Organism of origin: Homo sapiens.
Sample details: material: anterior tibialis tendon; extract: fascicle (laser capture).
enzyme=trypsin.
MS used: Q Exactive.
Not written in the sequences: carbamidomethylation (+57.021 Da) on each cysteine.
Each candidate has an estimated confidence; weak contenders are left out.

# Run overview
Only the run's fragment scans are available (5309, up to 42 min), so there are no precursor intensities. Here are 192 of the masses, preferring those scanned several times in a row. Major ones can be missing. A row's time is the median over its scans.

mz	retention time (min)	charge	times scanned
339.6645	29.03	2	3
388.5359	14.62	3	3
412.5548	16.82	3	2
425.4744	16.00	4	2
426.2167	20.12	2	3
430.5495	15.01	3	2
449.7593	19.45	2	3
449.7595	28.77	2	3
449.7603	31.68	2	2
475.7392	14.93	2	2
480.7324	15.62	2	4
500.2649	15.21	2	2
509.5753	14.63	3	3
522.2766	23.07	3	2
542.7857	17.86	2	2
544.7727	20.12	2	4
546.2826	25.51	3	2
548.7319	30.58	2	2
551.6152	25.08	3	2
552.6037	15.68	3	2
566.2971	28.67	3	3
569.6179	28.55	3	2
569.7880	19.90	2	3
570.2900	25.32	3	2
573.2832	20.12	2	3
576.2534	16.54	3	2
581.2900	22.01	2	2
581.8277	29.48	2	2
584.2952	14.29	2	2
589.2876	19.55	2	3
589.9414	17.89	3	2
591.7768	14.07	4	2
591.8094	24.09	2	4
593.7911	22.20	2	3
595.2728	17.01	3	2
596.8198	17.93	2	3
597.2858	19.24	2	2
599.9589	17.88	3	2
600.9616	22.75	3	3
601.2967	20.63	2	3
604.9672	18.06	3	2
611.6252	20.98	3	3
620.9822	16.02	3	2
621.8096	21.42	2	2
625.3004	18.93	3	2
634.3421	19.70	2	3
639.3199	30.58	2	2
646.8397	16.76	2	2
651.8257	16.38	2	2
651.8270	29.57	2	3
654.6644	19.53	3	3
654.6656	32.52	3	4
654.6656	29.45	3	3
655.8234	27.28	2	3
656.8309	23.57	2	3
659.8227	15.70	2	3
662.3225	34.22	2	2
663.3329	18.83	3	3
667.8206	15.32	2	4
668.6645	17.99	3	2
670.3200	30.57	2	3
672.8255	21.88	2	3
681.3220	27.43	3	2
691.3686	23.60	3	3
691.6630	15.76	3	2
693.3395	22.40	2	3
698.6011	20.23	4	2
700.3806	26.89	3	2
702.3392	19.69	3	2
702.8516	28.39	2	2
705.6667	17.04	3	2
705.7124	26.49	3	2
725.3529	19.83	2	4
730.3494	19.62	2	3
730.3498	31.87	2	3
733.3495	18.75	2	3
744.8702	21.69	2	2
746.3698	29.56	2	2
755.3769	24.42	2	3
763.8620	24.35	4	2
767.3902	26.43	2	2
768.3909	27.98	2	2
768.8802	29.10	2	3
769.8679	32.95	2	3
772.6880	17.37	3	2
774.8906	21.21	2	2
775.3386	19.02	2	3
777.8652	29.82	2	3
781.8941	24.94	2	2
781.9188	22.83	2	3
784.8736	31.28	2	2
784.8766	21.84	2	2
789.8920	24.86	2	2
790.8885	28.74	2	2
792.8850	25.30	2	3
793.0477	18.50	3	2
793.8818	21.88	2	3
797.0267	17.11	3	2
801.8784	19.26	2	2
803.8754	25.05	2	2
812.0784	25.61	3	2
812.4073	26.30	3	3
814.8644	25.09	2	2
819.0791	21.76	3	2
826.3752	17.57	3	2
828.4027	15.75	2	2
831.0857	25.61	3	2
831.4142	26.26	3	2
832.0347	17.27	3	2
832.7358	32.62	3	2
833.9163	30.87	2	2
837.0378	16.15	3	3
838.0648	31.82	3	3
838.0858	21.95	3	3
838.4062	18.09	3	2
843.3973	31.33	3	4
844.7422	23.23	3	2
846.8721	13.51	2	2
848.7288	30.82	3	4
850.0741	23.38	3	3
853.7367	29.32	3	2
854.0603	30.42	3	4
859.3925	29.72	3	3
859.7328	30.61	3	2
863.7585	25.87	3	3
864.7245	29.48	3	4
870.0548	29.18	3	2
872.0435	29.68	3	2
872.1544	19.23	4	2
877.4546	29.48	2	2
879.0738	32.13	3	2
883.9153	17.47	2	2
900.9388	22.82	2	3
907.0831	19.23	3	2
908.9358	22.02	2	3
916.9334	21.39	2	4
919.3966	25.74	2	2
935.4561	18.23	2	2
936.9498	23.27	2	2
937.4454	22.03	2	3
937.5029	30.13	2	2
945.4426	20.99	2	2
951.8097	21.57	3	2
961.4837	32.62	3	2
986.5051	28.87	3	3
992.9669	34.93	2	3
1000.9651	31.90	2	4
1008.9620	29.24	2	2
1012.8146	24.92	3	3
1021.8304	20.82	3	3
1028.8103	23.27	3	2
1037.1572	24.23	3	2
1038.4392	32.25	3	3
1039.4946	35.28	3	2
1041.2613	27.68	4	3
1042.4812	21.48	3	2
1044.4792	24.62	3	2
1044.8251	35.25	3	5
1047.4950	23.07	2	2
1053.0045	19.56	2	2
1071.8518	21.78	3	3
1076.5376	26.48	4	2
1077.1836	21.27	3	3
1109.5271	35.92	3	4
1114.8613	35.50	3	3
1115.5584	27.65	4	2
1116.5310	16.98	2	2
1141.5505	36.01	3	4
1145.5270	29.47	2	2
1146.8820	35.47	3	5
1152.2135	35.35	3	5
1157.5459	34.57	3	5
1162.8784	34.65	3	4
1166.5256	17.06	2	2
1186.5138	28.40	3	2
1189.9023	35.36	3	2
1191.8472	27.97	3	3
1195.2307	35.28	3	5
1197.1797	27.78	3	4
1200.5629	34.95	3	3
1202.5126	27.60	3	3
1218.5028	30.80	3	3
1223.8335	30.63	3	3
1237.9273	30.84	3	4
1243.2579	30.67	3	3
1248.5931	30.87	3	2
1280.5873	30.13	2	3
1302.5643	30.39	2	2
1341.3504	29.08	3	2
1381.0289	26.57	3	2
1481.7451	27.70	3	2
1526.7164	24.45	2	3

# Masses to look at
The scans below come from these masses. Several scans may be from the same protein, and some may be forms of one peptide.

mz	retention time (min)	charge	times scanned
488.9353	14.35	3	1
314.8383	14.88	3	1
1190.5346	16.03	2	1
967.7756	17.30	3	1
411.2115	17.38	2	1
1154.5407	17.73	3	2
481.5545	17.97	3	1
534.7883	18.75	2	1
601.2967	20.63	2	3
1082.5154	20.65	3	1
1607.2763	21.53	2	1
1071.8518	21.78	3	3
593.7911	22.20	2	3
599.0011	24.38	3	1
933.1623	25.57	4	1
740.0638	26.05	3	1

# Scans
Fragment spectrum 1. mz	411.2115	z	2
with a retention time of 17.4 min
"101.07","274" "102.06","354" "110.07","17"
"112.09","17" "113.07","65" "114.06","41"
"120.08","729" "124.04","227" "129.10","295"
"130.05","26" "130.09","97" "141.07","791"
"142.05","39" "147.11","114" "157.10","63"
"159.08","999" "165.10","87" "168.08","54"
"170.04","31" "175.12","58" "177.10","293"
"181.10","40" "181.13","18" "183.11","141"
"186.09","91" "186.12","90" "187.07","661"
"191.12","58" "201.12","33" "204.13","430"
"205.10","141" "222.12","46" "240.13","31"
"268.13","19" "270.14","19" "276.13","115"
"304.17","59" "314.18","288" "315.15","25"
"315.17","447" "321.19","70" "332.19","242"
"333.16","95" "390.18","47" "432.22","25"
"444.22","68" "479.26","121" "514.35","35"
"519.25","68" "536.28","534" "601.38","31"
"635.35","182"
Top candidate: GEVGFQGK, 99%
Peak assignments:
Q immonium 101.07
E immonium 102.06
F immonium 120.08
y1-H2O 129.10
y1-NH3 130.09
y1 147.11
internal VG 157.10
a2 159.08
internal GF-CO 177.10
internal QG 186.09
y2-H2O 186.12
b2 187.07
y2 204.13
internal GF 205.10
y4 2+ 240.13
b3-H2O 268.13
internal FQ 276.13
internal VGF 304.17
y3-H2O 314.18
y3-NH3 315.17
y3 332.19
internal GFQ 333.16
internal GFQG 390.18
internal VGFQ 432.22
y4 479.26
y5-NH3 519.25
y5 536.28
y6 635.35

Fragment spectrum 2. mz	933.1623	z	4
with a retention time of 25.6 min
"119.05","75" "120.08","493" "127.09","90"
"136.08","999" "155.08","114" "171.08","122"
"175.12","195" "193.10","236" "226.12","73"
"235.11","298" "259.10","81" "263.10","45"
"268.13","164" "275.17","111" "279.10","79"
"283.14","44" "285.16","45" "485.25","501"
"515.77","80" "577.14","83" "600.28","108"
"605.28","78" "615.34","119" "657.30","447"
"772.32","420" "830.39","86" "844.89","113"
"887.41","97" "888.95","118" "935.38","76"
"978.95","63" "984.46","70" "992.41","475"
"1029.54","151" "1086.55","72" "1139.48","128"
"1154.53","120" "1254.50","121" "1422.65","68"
Top candidate: GPQGHQGPAGPP(+15.99)GPP(+15.99)GPP(+15.99)GP(+15.99)PGVSGGGYDFGYDGDFYR, 15% / GPQGHQGPAGPP(+15.99)GP(+15.99)P(+15.99)GPPGPP(+15.99)GVSGGGYDFGYDGDFYR, 15%
Peak assignments (first sequence):
F immonium 120.08
a2 127.09
Y immonium 136.08
b2 155.08
internal P(+15.99)G 171.08
y1 175.12
internal PQ 226.12
internal DF-CO 235.11
internal SGGG 259.10
internal DF 263.10
internal GPP(+15.99) 268.13
internal YD 279.10
b3 283.14
y3 485.25
y4 600.28
b6 605.28
y5 657.30
y6 772.32
b9 830.39
b19 2+ 844.89
b10 887.41
y7 935.38
b11 984.46
y8 992.41
y9 1139.48
b13 1154.53
y10 1254.50

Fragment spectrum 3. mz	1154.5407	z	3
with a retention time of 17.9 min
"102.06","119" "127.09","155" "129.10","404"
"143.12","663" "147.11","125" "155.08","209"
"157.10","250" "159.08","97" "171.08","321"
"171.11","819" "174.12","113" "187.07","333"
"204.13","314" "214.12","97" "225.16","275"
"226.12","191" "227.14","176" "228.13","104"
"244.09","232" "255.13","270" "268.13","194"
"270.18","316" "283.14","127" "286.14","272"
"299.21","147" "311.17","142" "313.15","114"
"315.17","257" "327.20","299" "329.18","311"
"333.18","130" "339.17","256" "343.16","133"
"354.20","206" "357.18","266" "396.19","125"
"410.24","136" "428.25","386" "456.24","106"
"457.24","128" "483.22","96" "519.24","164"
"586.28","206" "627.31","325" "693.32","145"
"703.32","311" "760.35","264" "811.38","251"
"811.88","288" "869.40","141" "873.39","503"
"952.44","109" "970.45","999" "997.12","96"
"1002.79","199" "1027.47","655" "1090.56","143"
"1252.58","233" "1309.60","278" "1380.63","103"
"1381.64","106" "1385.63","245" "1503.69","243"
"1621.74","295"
Top candidate: not identified

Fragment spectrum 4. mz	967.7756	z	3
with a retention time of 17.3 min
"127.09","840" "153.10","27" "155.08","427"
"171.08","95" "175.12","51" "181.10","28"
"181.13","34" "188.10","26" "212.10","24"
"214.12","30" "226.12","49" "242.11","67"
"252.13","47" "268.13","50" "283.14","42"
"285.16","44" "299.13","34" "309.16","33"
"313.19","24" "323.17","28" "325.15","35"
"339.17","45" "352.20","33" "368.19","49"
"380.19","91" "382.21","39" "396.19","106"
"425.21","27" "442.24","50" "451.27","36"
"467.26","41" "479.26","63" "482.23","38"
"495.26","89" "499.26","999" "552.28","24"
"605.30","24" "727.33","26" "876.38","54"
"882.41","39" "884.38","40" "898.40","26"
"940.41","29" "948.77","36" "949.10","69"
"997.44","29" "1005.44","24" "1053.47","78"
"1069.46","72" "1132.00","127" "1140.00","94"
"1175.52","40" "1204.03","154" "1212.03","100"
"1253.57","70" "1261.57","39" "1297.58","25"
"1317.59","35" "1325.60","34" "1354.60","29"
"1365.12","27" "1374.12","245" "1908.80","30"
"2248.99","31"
Top candidate: GPP(+15.99)GAVGSP(+15.99)GVNGAP(+15.99)GEAGRDGNPGNDGPP(+15.99)GR, 20% / GPP(+15.99)GAVGSP(+15.99)GVNGAPGEAGRDGNP(+15.99)GNDGPP(+15.99)GR, 15%
Peak assignments (first sequence):
a2 127.09
b2 155.08
internal P(+15.99)G 171.08
y1 175.12
internal NP 212.10
internal VN 214.12
internal P(+15.99)GA 242.11
b3 268.13
internal GAVG 285.16
y6-NH3 2+ 299.13
b4 325.15
internal PP(+15.99)GA 339.17
a5 368.19
b5 396.19
y4-NH3 425.21
y4 442.24
a6 467.26
y5-NH3 482.23
b6 495.26
y5 499.26
b7 552.28
y18 2+ 876.38
y9 882.41
y20 2+ 940.41
y31 3+ 948.77
y31 3+ M+1 949.10
y21 2+ 997.44
y11 1053.47
y24 2+ 1132.00
y25 2+ 1175.52
y26 2+ 1204.03
y27 2+ 1253.57
y29 2+ 1317.59
y30-H2O 2+ 1365.12
y30 2+ 1374.12

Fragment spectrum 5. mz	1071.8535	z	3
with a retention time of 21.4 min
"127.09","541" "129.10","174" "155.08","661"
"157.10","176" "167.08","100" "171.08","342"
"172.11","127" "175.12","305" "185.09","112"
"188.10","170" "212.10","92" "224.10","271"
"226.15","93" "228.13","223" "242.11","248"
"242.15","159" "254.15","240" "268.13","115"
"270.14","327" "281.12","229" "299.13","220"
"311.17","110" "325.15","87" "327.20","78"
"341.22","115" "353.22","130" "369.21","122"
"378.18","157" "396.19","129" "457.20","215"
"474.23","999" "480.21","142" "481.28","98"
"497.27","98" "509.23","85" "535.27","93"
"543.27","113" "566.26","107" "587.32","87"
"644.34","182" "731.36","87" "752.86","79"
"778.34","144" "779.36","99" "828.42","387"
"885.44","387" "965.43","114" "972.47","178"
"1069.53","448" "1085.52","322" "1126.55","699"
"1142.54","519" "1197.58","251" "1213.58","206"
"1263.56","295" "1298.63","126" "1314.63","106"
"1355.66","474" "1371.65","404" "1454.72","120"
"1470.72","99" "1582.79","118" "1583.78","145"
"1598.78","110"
Top candidate: GPSGPP(+15.99)GPDGNKGEP(+15.99)GVVGAVGTAGPSGPSGLP(+15.99)GER, 70%
Peak assignments:
a2 127.09
internal GV-CO 129.10
b2 155.08
internal GV 157.10
internal PS-H2O 167.08
internal P(+15.99)G 171.08
y1 175.12
internal PS 185.09
b3-H2O 224.10
internal VGA 228.13
b3 242.11
internal GPP(+15.99) 268.13
internal P(+15.99)GV 270.14
b4-H2O 281.12
b4 299.13
internal GPP(+15.99)G 325.15
internal VVGA 327.20
internal P(+15.99)GVV 369.21
b5-H2O 378.18
b5 396.19
y4-NH3 457.20
y4 474.23
internal PP(+15.99)GPD 480.21
internal P(+15.99)GVVGA 497.27
b6 509.23
y11 2+ 535.27
b7 566.26
y5 587.32
y6 644.34
y7 731.36
b9 778.34
y8 828.42
y9 885.44
y10 972.47
y11 1069.53
y12 1126.55
y13 1197.58
b14 1263.56
y14 1298.63
y15 1355.66
y16 1454.72
y18 1582.79
y18 M+1 1583.78

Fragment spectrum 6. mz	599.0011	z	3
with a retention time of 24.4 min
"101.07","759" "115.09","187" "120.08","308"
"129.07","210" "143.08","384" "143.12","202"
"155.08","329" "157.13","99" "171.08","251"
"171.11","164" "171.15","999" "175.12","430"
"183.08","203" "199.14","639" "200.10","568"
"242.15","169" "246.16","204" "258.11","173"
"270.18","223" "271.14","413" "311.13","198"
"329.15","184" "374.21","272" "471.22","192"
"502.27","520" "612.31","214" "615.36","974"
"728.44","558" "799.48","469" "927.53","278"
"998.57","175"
Top candidate: VVAAQEAQAQAILQQAR, 99%
Peak assignments:
Q immonium 101.07
internal AA-CO 115.09
internal AA 143.08
internal VA-CO 143.12
internal VA 171.11
a2 171.15
y1 175.12
b2 199.14
internal AQ 200.10
internal LQ 242.15
y2 246.16
internal QE 258.11
b3 270.18
internal AAQ 271.14
internal AQE-H2O 311.13
internal AQE 329.15
y3 374.21
y4 502.27
y5 615.36
y6 728.44
y7 799.48
y8 927.53
y9 998.57

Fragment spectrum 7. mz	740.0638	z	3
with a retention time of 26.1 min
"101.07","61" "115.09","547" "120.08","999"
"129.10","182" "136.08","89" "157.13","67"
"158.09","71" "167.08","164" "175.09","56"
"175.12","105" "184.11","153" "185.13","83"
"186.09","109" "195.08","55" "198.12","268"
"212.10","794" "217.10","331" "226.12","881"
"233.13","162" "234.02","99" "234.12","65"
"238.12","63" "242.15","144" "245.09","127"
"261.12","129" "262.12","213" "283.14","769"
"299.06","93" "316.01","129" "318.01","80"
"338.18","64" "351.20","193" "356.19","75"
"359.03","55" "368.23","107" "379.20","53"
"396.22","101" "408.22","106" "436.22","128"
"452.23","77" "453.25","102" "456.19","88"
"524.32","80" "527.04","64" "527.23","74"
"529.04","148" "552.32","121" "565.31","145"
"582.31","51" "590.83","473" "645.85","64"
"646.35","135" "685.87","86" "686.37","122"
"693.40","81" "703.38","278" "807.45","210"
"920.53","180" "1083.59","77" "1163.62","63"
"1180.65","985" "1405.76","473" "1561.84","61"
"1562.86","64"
Top candidate: FNPNAIGVPQPYLNKLNYR, 99%
Peak assignments:
Q immonium 101.07
F immonium 120.08
Y immonium 136.08
internal AI-CO 157.13
y1-NH3 158.09
y1 175.12
internal NP-CO 184.11
internal AI 185.13
internal NA 186.09
internal PQ-CO 198.12
internal NP 212.10
internal PQ 226.12
internal PY-CO 233.13
a2 234.12
internal AIG 242.15
b2-NH3 245.09
internal PY 261.12
b2 262.12
internal PNA 283.14
y2 338.18
internal NAIG 356.19
internal PNAI 396.22
y3 452.23
internal PNAIG 453.25
b4-NH3 456.19
b5-NH3 527.23
internal PNAIGV 552.32
y4 565.31
y9-NH3 2+ 582.31
y9 2+ 590.83
y10-NH3 2+ 646.35
y5 693.40
y11 2+ 703.38
y6 807.45
y7 920.53
y8 1083.59
y9-NH3 1163.62
y9 1180.65
y11 1405.76
y13 1561.84

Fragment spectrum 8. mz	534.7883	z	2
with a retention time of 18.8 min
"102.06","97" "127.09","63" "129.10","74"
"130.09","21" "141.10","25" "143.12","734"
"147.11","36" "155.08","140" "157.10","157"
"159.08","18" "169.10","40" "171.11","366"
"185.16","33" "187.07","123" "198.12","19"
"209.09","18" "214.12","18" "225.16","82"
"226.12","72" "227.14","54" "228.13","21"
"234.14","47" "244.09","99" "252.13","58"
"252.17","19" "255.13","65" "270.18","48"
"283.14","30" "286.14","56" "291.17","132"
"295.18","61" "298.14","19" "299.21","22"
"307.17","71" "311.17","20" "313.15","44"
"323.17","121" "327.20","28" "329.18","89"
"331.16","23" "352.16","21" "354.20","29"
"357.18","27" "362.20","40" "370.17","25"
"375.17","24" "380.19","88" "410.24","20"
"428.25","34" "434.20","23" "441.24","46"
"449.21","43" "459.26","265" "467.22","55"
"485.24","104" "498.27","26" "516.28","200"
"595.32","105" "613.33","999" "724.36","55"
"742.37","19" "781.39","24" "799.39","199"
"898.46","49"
Top candidate: GLVGEPGPAGSK, 65% / GIVGEPGPAGSK, 30%
Peak assignments (first sequence):
E immonium 102.06
internal PG-CO 127.09
y1-H2O 129.10
y1-NH3 130.09
internal PA-CO 141.10
a2 143.12
y1 147.11
internal PG 155.08
internal VG 157.10
internal GE-CO 159.08
internal PA 169.10
b2 171.11
internal GE 187.07
internal GPA 226.12
y2 234.14
internal PGP 252.13
b3-H2O 252.17
b3 270.18
internal GPAG 283.14
internal VGE 286.14
y3 291.17
a4 299.21
y7 2+ 307.17
internal PAGS 313.15
internal PGPA 323.17
b4 327.20
y4 362.20
internal PGPAG 380.19
y5-H2O 441.24
y5 459.26
internal PGPAGS 467.22
y6-H2O 498.27
y6 516.28
y7-H2O 595.32
y7 613.33
y8-H2O 724.36
y8 742.37
y9-H2O 781.39
y9 799.39
y10 898.46

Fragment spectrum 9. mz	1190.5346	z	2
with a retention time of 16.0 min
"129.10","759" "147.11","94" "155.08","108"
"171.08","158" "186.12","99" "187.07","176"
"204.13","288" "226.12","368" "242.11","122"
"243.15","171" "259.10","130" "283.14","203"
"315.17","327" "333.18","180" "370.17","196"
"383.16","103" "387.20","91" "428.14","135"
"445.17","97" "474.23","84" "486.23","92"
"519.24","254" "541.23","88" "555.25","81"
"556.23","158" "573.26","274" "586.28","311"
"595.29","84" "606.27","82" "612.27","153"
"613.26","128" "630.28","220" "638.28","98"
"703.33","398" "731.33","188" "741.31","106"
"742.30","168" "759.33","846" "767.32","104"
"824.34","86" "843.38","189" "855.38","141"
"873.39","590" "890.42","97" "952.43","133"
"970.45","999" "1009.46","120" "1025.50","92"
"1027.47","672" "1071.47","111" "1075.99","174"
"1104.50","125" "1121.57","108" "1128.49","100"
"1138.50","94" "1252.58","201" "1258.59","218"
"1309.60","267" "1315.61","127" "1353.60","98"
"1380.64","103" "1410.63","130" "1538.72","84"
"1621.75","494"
Top candidate: GESGNKGEPGSAGPQGPP(+15.99)GPSGEEGK, 75%
Peak assignments:
y1-H2O 129.10
y1 147.11
internal PG 155.08
internal P(+15.99)G 171.08
y2-H2O 186.12
b2 187.07
y2 204.13
internal PQ 226.12
internal PGS 242.11
internal NK 243.15
internal SGN 259.10
internal GPQ 283.14
y3-H2O 315.17
y3 333.18
internal PGSAG 370.17
internal SGNK 387.20
b5-NH3 428.14
b5 445.17
y5 519.24
internal P(+15.99)GPSGE 541.23
b6-H2O 555.25
b6-NH3 556.23
b6 573.26
y6 606.27
b7-H2O 612.27
b7-NH3 613.26
b7 630.28
y7 703.33
a8 731.33
b8-H2O 741.31
b8-NH3 742.30
b8 759.33
y9-H2O 855.38
y9 873.39
y10-H2O 952.43
y10 970.45
y11-H2O 1009.46
y11 1027.47
b12 1071.47
b13 1128.49
y12-NH3 1138.50
y13 1252.58
y14 1309.60
b15 1353.60
y15 1380.64
b16 1410.63
y18 1621.75

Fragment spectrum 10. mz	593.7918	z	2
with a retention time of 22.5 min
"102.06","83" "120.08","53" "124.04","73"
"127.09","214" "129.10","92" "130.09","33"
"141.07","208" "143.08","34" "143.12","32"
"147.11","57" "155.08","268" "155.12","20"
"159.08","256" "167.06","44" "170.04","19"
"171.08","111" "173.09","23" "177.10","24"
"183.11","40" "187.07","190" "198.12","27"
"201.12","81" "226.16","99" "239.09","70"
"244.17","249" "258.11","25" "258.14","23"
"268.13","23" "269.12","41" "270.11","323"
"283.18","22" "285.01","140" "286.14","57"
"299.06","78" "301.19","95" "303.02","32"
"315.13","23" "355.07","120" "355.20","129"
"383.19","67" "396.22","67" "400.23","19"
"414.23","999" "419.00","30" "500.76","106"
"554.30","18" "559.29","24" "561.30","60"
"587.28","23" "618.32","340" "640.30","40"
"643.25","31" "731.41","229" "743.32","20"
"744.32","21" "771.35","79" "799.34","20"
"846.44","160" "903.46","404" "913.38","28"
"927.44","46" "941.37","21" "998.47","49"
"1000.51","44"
Top candidate: GEPGP(+15.99)M(+15.99)GIP(+15.99)GVK, 35%
Peak assignments:
E immonium 102.06
y1-H2O 129.10
y1-NH3 130.09
y1 147.11
a2 159.08
b2 187.07
internal PGP(+15.99) 268.13
y10 2+ 500.76
y8 846.44
y9 903.46
y10 1000.51

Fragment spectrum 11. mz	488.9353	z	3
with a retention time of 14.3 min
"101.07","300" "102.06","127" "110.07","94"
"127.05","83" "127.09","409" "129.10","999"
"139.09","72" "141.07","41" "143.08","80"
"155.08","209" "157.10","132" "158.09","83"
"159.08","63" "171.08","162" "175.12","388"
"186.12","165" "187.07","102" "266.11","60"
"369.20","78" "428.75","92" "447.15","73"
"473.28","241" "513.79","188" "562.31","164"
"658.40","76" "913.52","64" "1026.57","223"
Top candidate: GVQGPP(+15.99)GPTGKP(+15.99)GKR, 75%
Peak assignments:
Q immonium 101.07
internal GP-CO 127.09
a2 129.10
b2-H2O 139.09
internal TG-H2O 141.07
internal P(+15.99)G-CO 143.08
internal GP 155.08
b2 157.10
y1-NH3 158.09
internal TG 159.08
internal P(+15.99)G 171.08
y1 175.12
internal GK 186.12
y8 2+ 428.75
y4 473.28
y10 2+ 513.79
y11 2+ 562.31
y6 658.40
y9 913.52
y10 1026.57

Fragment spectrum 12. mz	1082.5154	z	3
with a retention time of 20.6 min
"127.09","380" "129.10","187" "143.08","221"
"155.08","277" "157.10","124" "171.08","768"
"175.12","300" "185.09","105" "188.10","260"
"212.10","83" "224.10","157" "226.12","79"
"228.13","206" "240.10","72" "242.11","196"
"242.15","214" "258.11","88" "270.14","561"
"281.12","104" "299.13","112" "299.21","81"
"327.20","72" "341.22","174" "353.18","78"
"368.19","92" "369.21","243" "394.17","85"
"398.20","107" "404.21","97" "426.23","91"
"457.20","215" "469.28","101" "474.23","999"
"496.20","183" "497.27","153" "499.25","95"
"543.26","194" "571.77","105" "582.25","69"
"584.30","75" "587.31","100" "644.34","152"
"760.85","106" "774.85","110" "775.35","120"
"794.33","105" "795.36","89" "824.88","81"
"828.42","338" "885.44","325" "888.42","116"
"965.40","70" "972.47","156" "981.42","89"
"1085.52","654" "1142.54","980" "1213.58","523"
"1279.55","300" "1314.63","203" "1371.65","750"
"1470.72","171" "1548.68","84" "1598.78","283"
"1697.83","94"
Top candidate: GPSGP(+15.99)P(+15.99)GPDGNKGEP(+15.99)GVVGAVGTAGP(+15.99)SGPSGLP(+15.99)GER, 70%
Peak assignments:
a2 127.09
internal GV-CO 129.10
internal GP(+15.99)-CO 143.08
b2 155.08
internal GV 157.10
internal GP(+15.99) 171.08
y1 175.12
internal PS 185.09
b3-H2O 224.10
internal VGA 228.13
internal SGP(+15.99)-H2O 240.10
b3 242.11
internal SGP(+15.99) 258.11
internal P(+15.99)GV 270.14
b4-H2O 281.12
b4 299.13
internal VVGA 327.20
internal P(+15.99)GVV 369.21
b5-H2O 394.17
internal P(+15.99)GVVG 426.23
y4-NH3 457.20
y4 474.23
internal P(+15.99)P(+15.99)GPD 496.20
internal P(+15.99)GVVGA 497.27
y11 2+ 543.26
y12 2+ 571.77
b7 582.25
y5 587.31
y6 644.34
b17 2+ 774.85
b17 2+ M+1 775.35
b9 794.33
y8 828.42
y9 885.44
b20 2+ 888.42
b11 965.40
y10 972.47
y11 1085.52
y12 1142.54
y13 1213.58
b14 1279.55
y14 1314.63
y15 1371.65
y16 1470.72
b17 1548.68
y18 1598.78
y19 1697.83

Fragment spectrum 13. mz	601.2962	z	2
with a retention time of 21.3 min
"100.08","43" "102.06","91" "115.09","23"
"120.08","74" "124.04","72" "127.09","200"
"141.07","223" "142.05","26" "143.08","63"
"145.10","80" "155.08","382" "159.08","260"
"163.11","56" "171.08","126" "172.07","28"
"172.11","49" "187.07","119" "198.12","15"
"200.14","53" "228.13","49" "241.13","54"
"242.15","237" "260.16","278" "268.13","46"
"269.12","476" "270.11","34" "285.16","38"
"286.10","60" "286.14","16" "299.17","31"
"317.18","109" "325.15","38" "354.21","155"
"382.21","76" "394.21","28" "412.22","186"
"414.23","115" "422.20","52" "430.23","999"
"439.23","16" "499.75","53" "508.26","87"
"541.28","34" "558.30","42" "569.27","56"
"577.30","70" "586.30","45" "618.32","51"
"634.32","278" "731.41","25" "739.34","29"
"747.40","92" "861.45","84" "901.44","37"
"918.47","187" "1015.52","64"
Top candidate: GEPGNIGFP(+15.99)GP(+15.99)K, 75%
Peak assignments:
E immonium 102.06
F immonium 120.08
internal PG-CO 127.09
internal P(+15.99)G-CO 143.08
internal PG 155.08
a2 159.08
internal P(+15.99)G 171.08
internal GN 172.07
b2 187.07
internal NI-CO 200.14
internal NI 228.13
y2-H2O 242.15
y2 260.16
internal PGN 269.12
internal GNI 285.16
y3-H2O 299.17
y3 317.18
internal PGNI 382.21
y4-H2O 412.22
y4 430.23
internal PGNIG 439.23
y10-NH3 2+ 499.75
y10 2+ 508.26
y5 577.30
internal PGNIGF 586.30
y6 634.32
y7 747.40
y8 861.45
y9-NH3 901.44
y9 918.47
y10 1015.52

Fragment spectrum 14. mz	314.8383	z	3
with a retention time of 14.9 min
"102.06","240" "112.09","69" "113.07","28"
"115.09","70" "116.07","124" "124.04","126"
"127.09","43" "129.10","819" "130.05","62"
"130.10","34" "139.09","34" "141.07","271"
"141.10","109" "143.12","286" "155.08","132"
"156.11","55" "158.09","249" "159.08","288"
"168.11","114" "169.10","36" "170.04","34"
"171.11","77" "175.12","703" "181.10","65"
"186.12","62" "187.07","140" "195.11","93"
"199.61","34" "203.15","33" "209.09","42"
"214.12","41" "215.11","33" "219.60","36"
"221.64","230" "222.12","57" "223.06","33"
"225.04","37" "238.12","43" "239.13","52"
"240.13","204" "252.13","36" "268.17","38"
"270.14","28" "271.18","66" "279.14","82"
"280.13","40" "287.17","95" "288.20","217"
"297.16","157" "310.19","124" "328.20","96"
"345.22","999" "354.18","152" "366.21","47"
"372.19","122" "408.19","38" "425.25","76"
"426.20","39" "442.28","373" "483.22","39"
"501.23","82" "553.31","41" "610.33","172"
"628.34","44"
Top candidate: GEKGEPGLR, 98%
Peak assignments:
E immonium 102.06
R-NH3 immonium 112.09
internal PG-CO 127.09
internal GL-CO 143.12
internal PG 155.08
y1-NH3 158.09
a2 159.08
internal GL 171.11
y1 175.12
internal KG 186.12
b2 187.07
y4 2+ 221.64
internal PGL 268.17
y2-NH3 271.18
a3 287.17
y2 288.20
b3-H2O 297.16
y3-NH3 328.20
y3 345.22
b4-H2O 354.18
b4 372.19
y4-NH3 425.25
y4 442.28
b5-H2O 483.22
b5 501.23
y5-H2O 553.31
y6-H2O 610.33
y6 628.34

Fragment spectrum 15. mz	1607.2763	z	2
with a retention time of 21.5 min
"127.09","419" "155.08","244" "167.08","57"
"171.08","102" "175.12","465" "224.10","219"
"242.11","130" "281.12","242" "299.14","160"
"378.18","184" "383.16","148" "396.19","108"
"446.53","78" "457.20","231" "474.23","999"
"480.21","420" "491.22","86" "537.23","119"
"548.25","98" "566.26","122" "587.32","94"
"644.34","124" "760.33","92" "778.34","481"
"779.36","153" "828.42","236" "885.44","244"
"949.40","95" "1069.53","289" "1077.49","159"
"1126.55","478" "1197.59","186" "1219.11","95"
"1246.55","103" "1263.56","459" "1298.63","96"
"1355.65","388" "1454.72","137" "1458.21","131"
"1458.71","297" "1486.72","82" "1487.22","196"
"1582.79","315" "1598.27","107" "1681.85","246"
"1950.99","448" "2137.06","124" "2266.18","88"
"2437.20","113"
Top candidate: GPSGPP(+15.99)GPDGNKGEP(+15.99)GVVGAVGTAGPSGPSGLP(+15.99)GER, 75%
Peak assignments:
a2 127.09
b2 155.08
internal P(+15.99)G 171.08
y1 175.12
b3-H2O 224.10
b3 242.11
b4-H2O 281.12
b4 299.14
b5-H2O 378.18
internal P(+15.99)GPD 383.16
b5 396.19
y4-NH3 457.20
y4 474.23
internal PP(+15.99)GPD 480.21
b6-H2O 491.22
internal PP(+15.99)GPDG 537.23
b7-H2O 548.25
b7 566.26
y5 587.32
y6 644.34
b9-H2O 760.33
b9 778.34
y8 828.42
y9 885.44
b11 949.40
y11 1069.53
b12 1077.49
y12 1126.55
y13 1197.59
b14 1263.56
y14 1298.63
y15 1355.65
y16 1454.72
y32 2+ 1458.21
y32 2+ M+1 1458.71
y33 2+ 1486.72
y33 2+ M+1 1487.22
y18 1582.79
parent-H2O 2+ 1598.27
y19 1681.85
y22 1950.99
y24 2137.06

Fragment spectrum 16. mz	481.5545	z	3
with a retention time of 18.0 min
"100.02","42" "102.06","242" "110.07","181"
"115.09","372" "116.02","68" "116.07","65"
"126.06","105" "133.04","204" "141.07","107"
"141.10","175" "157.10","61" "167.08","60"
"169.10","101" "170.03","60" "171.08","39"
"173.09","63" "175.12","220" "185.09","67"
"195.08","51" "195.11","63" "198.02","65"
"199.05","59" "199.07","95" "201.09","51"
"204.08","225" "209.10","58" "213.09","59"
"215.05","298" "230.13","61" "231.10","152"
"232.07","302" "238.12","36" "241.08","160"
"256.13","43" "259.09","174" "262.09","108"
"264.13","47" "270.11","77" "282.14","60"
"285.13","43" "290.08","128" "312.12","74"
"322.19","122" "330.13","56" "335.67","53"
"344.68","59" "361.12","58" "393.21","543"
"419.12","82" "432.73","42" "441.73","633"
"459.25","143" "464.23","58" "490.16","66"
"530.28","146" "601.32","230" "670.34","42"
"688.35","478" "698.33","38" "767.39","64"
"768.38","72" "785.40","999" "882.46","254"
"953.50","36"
Top candidate: ACEEAPPSAAHFR, 99%
Peak assignments:
E immonium 102.06
H immonium 110.07
C(cam) immonium 133.04
internal AP-CO 141.10
internal PS-CO 157.10
internal PS-H2O 167.08
internal AP 169.10
internal EA-CO 173.09
y1 175.12
internal PS 185.09
internal PP 195.11
internal EA 201.09
a2 204.08
internal AH 209.10
y3 2+ 230.13
internal EE-CO 231.10
b2 232.07
internal PSA-H2O 238.12
internal EE-H2O 241.08
internal PSA 256.13
internal EE 259.09
internal CE-CO 262.09
internal PPS-H2O 264.13
internal PPS 282.14
internal HF 285.13
internal CE 290.08
internal EEA-H2O 312.12
y2 322.19
internal EEA 330.13
y6-H2O 2+ 335.67
y6 2+ 344.68
b3 361.12
y7 2+ 393.21
internal CEE 419.12
y8-H2O 2+ 432.73
y8 2+ 441.73
y3 459.25
internal PSAAH 464.23
b4 490.16
y4 530.28
y5 601.32
y6-H2O 670.34
y6 688.35
y7-H2O 767.39
y7-NH3 768.38
y7 785.40
y8 882.46
y9 953.50

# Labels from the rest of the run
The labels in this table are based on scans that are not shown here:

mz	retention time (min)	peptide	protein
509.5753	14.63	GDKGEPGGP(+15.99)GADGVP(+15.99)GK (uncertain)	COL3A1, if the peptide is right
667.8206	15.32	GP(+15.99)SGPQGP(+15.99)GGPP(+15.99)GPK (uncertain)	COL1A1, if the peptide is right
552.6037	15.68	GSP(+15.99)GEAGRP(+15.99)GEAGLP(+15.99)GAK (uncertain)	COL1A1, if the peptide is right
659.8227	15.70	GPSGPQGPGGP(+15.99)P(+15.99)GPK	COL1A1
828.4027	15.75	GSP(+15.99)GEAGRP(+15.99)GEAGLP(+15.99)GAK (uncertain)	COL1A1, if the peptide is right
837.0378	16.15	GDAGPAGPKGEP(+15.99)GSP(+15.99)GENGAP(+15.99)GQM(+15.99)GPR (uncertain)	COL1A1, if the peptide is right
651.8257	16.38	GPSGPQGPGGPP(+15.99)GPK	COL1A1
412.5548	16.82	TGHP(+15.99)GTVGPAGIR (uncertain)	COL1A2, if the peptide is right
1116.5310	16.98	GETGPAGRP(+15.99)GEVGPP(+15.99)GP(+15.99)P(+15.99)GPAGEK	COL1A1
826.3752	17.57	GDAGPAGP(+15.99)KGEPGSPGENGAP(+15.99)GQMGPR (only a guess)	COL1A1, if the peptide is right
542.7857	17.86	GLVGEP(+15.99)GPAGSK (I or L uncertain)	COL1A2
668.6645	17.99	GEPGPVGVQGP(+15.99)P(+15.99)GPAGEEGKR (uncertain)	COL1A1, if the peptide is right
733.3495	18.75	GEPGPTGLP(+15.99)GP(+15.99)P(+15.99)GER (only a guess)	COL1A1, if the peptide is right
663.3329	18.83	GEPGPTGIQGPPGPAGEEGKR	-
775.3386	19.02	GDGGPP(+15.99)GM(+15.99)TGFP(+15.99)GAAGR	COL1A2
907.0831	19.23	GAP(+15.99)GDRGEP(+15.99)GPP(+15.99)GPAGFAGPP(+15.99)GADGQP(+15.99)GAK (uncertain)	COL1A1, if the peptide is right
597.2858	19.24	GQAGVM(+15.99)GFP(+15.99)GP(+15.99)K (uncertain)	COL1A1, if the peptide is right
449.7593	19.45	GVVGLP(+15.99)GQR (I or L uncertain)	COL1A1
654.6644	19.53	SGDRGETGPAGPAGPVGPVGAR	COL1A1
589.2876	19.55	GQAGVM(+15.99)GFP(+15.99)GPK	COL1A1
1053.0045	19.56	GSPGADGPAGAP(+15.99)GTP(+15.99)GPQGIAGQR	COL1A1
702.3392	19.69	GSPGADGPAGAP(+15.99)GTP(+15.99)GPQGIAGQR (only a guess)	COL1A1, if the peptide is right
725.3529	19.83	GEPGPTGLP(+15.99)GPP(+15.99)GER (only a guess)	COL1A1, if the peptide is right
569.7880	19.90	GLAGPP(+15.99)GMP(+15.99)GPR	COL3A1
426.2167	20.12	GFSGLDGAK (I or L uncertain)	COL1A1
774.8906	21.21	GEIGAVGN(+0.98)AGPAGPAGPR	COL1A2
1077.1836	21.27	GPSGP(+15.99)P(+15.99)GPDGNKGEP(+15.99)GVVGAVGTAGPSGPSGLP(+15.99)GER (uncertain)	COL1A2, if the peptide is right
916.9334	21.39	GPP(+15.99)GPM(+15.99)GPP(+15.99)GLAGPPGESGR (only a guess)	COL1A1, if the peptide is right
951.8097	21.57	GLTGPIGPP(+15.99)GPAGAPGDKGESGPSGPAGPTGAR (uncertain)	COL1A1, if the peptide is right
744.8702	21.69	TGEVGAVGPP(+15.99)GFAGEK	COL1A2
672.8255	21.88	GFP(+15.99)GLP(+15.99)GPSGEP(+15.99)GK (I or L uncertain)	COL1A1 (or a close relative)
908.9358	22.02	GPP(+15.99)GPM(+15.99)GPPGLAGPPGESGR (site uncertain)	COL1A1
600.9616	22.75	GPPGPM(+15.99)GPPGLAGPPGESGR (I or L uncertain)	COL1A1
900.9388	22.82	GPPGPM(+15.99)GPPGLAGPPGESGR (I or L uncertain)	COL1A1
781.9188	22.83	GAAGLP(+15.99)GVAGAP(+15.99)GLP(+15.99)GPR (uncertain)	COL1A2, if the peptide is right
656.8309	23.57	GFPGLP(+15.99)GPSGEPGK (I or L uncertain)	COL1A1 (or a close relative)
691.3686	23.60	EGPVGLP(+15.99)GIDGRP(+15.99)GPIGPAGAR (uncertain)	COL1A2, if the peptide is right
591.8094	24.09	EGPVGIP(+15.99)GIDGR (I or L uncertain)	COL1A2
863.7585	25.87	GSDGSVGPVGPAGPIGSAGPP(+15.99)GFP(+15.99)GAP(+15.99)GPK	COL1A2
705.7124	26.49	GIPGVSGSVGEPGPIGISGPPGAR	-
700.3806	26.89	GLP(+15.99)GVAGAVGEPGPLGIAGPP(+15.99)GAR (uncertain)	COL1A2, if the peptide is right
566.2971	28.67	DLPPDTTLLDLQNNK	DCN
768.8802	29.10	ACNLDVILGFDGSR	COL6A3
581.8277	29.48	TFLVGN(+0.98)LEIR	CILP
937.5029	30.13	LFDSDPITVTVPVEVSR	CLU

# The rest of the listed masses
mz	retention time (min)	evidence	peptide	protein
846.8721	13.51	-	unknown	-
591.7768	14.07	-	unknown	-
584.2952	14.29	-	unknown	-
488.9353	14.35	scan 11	GVQGPP(+15.99)GPTGKP(+15.99)GKR (uncertain)	COL11A1, if the peptide is right
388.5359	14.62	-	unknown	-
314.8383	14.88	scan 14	GEKGEPGLR	COL1A2
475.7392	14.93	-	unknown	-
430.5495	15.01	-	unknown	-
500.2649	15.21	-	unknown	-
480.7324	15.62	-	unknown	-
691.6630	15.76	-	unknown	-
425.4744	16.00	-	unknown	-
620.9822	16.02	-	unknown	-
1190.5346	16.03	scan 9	GESGNKGEPGSAGPQGPP(+15.99)GPSGEEGK (uncertain)	COL1A2, if the peptide is right
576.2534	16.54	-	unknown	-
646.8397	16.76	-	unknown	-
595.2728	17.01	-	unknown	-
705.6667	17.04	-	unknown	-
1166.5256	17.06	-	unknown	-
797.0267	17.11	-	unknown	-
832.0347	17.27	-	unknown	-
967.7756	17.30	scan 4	GPP(+15.99)GAVGSP(+15.99)GVNGAP(+15.99)GEAGRDGNPGNDGPP(+15.99)GR (only a guess)	COL1A2, if the peptide is right
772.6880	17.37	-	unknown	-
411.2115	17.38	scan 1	GEVGFQGK	COL11A2
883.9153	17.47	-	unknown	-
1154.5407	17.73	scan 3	unknown	-
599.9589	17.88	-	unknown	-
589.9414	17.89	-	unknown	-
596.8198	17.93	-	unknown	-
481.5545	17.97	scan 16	ACEEAPPSAAHFR	CILP
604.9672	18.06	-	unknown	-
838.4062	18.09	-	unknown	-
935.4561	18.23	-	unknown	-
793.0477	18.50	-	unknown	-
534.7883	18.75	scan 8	GLVGEPGPAGSK (I or L uncertain)	COL1A2
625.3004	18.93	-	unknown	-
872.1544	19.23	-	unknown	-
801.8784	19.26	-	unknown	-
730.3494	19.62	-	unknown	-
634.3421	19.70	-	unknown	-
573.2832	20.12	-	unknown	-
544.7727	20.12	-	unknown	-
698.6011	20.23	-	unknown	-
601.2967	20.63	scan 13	GEPGNIGFP(+15.99)GP(+15.99)K (uncertain)	COL1A2, if the peptide is right
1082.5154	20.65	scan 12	GPSGP(+15.99)P(+15.99)GPDGNKGEP(+15.99)GVVGAVGTAGP(+15.99)SGPSGLP(+15.99)GER (uncertain)	COL1A2, if the peptide is right
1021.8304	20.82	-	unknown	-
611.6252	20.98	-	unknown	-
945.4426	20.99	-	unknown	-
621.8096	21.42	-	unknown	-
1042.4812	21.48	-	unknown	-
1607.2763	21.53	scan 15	GPSGPP(+15.99)GPDGNKGEP(+15.99)GVVGAVGTAGPSGPSGLP(+15.99)GER (uncertain)	COL1A2, if the peptide is right
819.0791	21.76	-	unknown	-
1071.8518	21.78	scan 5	GPSGPP(+15.99)GPDGNKGEP(+15.99)GVVGAVGTAGPSGPSGLP(+15.99)GER (uncertain)	COL1A2, if the peptide is right
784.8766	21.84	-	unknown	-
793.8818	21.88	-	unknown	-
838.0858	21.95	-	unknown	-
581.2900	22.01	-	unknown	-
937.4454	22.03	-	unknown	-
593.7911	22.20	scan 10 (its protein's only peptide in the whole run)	GEPGP(+15.99)M(+15.99)GIP(+15.99)GVK (only a guess)	COL9A2, if the peptide is right (rests on one peptide)
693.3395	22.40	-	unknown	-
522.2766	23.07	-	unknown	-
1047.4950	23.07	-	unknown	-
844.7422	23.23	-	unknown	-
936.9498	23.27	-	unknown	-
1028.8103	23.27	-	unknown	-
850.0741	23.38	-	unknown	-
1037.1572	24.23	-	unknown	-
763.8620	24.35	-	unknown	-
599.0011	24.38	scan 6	VVAAQEAQAQAILQQAR	COL11A2
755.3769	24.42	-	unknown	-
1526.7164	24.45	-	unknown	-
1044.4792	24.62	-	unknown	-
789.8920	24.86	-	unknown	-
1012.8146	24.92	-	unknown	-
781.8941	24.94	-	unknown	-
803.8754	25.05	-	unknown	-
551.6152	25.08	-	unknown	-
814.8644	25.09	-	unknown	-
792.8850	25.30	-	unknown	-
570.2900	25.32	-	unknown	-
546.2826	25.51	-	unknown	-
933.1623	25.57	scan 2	GPQGHQGPAGPP(+15.99)GPP(+15.99)GPP(+15.99)GP(+15.99)PGVSGGGYDFGYDGDFYR (only a guess)	COL1A2, if the peptide is right
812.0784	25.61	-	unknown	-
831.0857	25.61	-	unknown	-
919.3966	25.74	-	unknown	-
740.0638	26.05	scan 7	FNPNAIGVPQPYLNKLNYR	CILP
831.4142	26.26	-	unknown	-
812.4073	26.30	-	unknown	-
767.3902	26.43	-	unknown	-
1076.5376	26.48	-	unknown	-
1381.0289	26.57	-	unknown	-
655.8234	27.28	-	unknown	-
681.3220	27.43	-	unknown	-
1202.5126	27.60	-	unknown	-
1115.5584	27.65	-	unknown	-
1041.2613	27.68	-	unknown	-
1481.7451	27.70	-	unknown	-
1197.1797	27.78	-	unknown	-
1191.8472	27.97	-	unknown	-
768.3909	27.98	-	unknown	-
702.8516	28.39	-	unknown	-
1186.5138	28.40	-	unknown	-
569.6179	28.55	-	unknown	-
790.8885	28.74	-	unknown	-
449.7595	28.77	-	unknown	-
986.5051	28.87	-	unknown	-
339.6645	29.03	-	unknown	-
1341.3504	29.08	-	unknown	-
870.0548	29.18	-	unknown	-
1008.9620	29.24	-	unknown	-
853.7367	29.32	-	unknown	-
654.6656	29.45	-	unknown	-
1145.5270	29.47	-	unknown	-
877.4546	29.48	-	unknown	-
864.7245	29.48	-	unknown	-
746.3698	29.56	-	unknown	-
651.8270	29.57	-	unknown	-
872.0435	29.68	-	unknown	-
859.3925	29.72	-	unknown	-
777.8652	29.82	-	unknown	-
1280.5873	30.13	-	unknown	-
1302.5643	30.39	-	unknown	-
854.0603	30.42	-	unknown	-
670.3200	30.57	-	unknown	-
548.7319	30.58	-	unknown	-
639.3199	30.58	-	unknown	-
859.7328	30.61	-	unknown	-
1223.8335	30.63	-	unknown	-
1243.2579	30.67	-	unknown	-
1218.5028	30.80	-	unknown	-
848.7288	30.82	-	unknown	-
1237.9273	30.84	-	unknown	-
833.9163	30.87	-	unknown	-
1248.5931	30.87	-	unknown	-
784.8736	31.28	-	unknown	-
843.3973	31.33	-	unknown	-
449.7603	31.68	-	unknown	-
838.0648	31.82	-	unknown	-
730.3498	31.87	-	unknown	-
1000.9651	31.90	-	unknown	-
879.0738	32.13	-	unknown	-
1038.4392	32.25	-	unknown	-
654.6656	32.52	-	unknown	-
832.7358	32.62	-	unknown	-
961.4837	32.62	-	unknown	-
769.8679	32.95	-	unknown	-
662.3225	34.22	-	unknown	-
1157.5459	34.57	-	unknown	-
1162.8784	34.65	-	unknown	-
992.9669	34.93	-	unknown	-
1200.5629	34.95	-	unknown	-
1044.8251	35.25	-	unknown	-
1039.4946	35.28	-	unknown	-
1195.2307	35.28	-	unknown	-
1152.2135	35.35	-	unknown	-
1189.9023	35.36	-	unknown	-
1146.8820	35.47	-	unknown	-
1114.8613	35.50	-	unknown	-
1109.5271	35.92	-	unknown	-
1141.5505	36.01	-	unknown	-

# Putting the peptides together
- Scans 1 and 6: 2 peptides of Collagen alpha-2(XI) chain (COL11A2, P13942). These scans cover residues 466-482 and 910-917 of its 1736 residues.
- Scans 7 and 16: 2 peptides of Cartilage intermediate layer protein 1 (CILP, O75339). These scans cover residues 842-860 and 901-913 of its 1184 residues.
- Scans 8 and 14: 2 peptides of Collagen alpha-2(I) chain (COL1A2, P08123). These scans cover residues 343-354 and 655-663 of its 1366 residues. Scans 2, 4, 5, 9, 12, 13 and 15 may belong here too.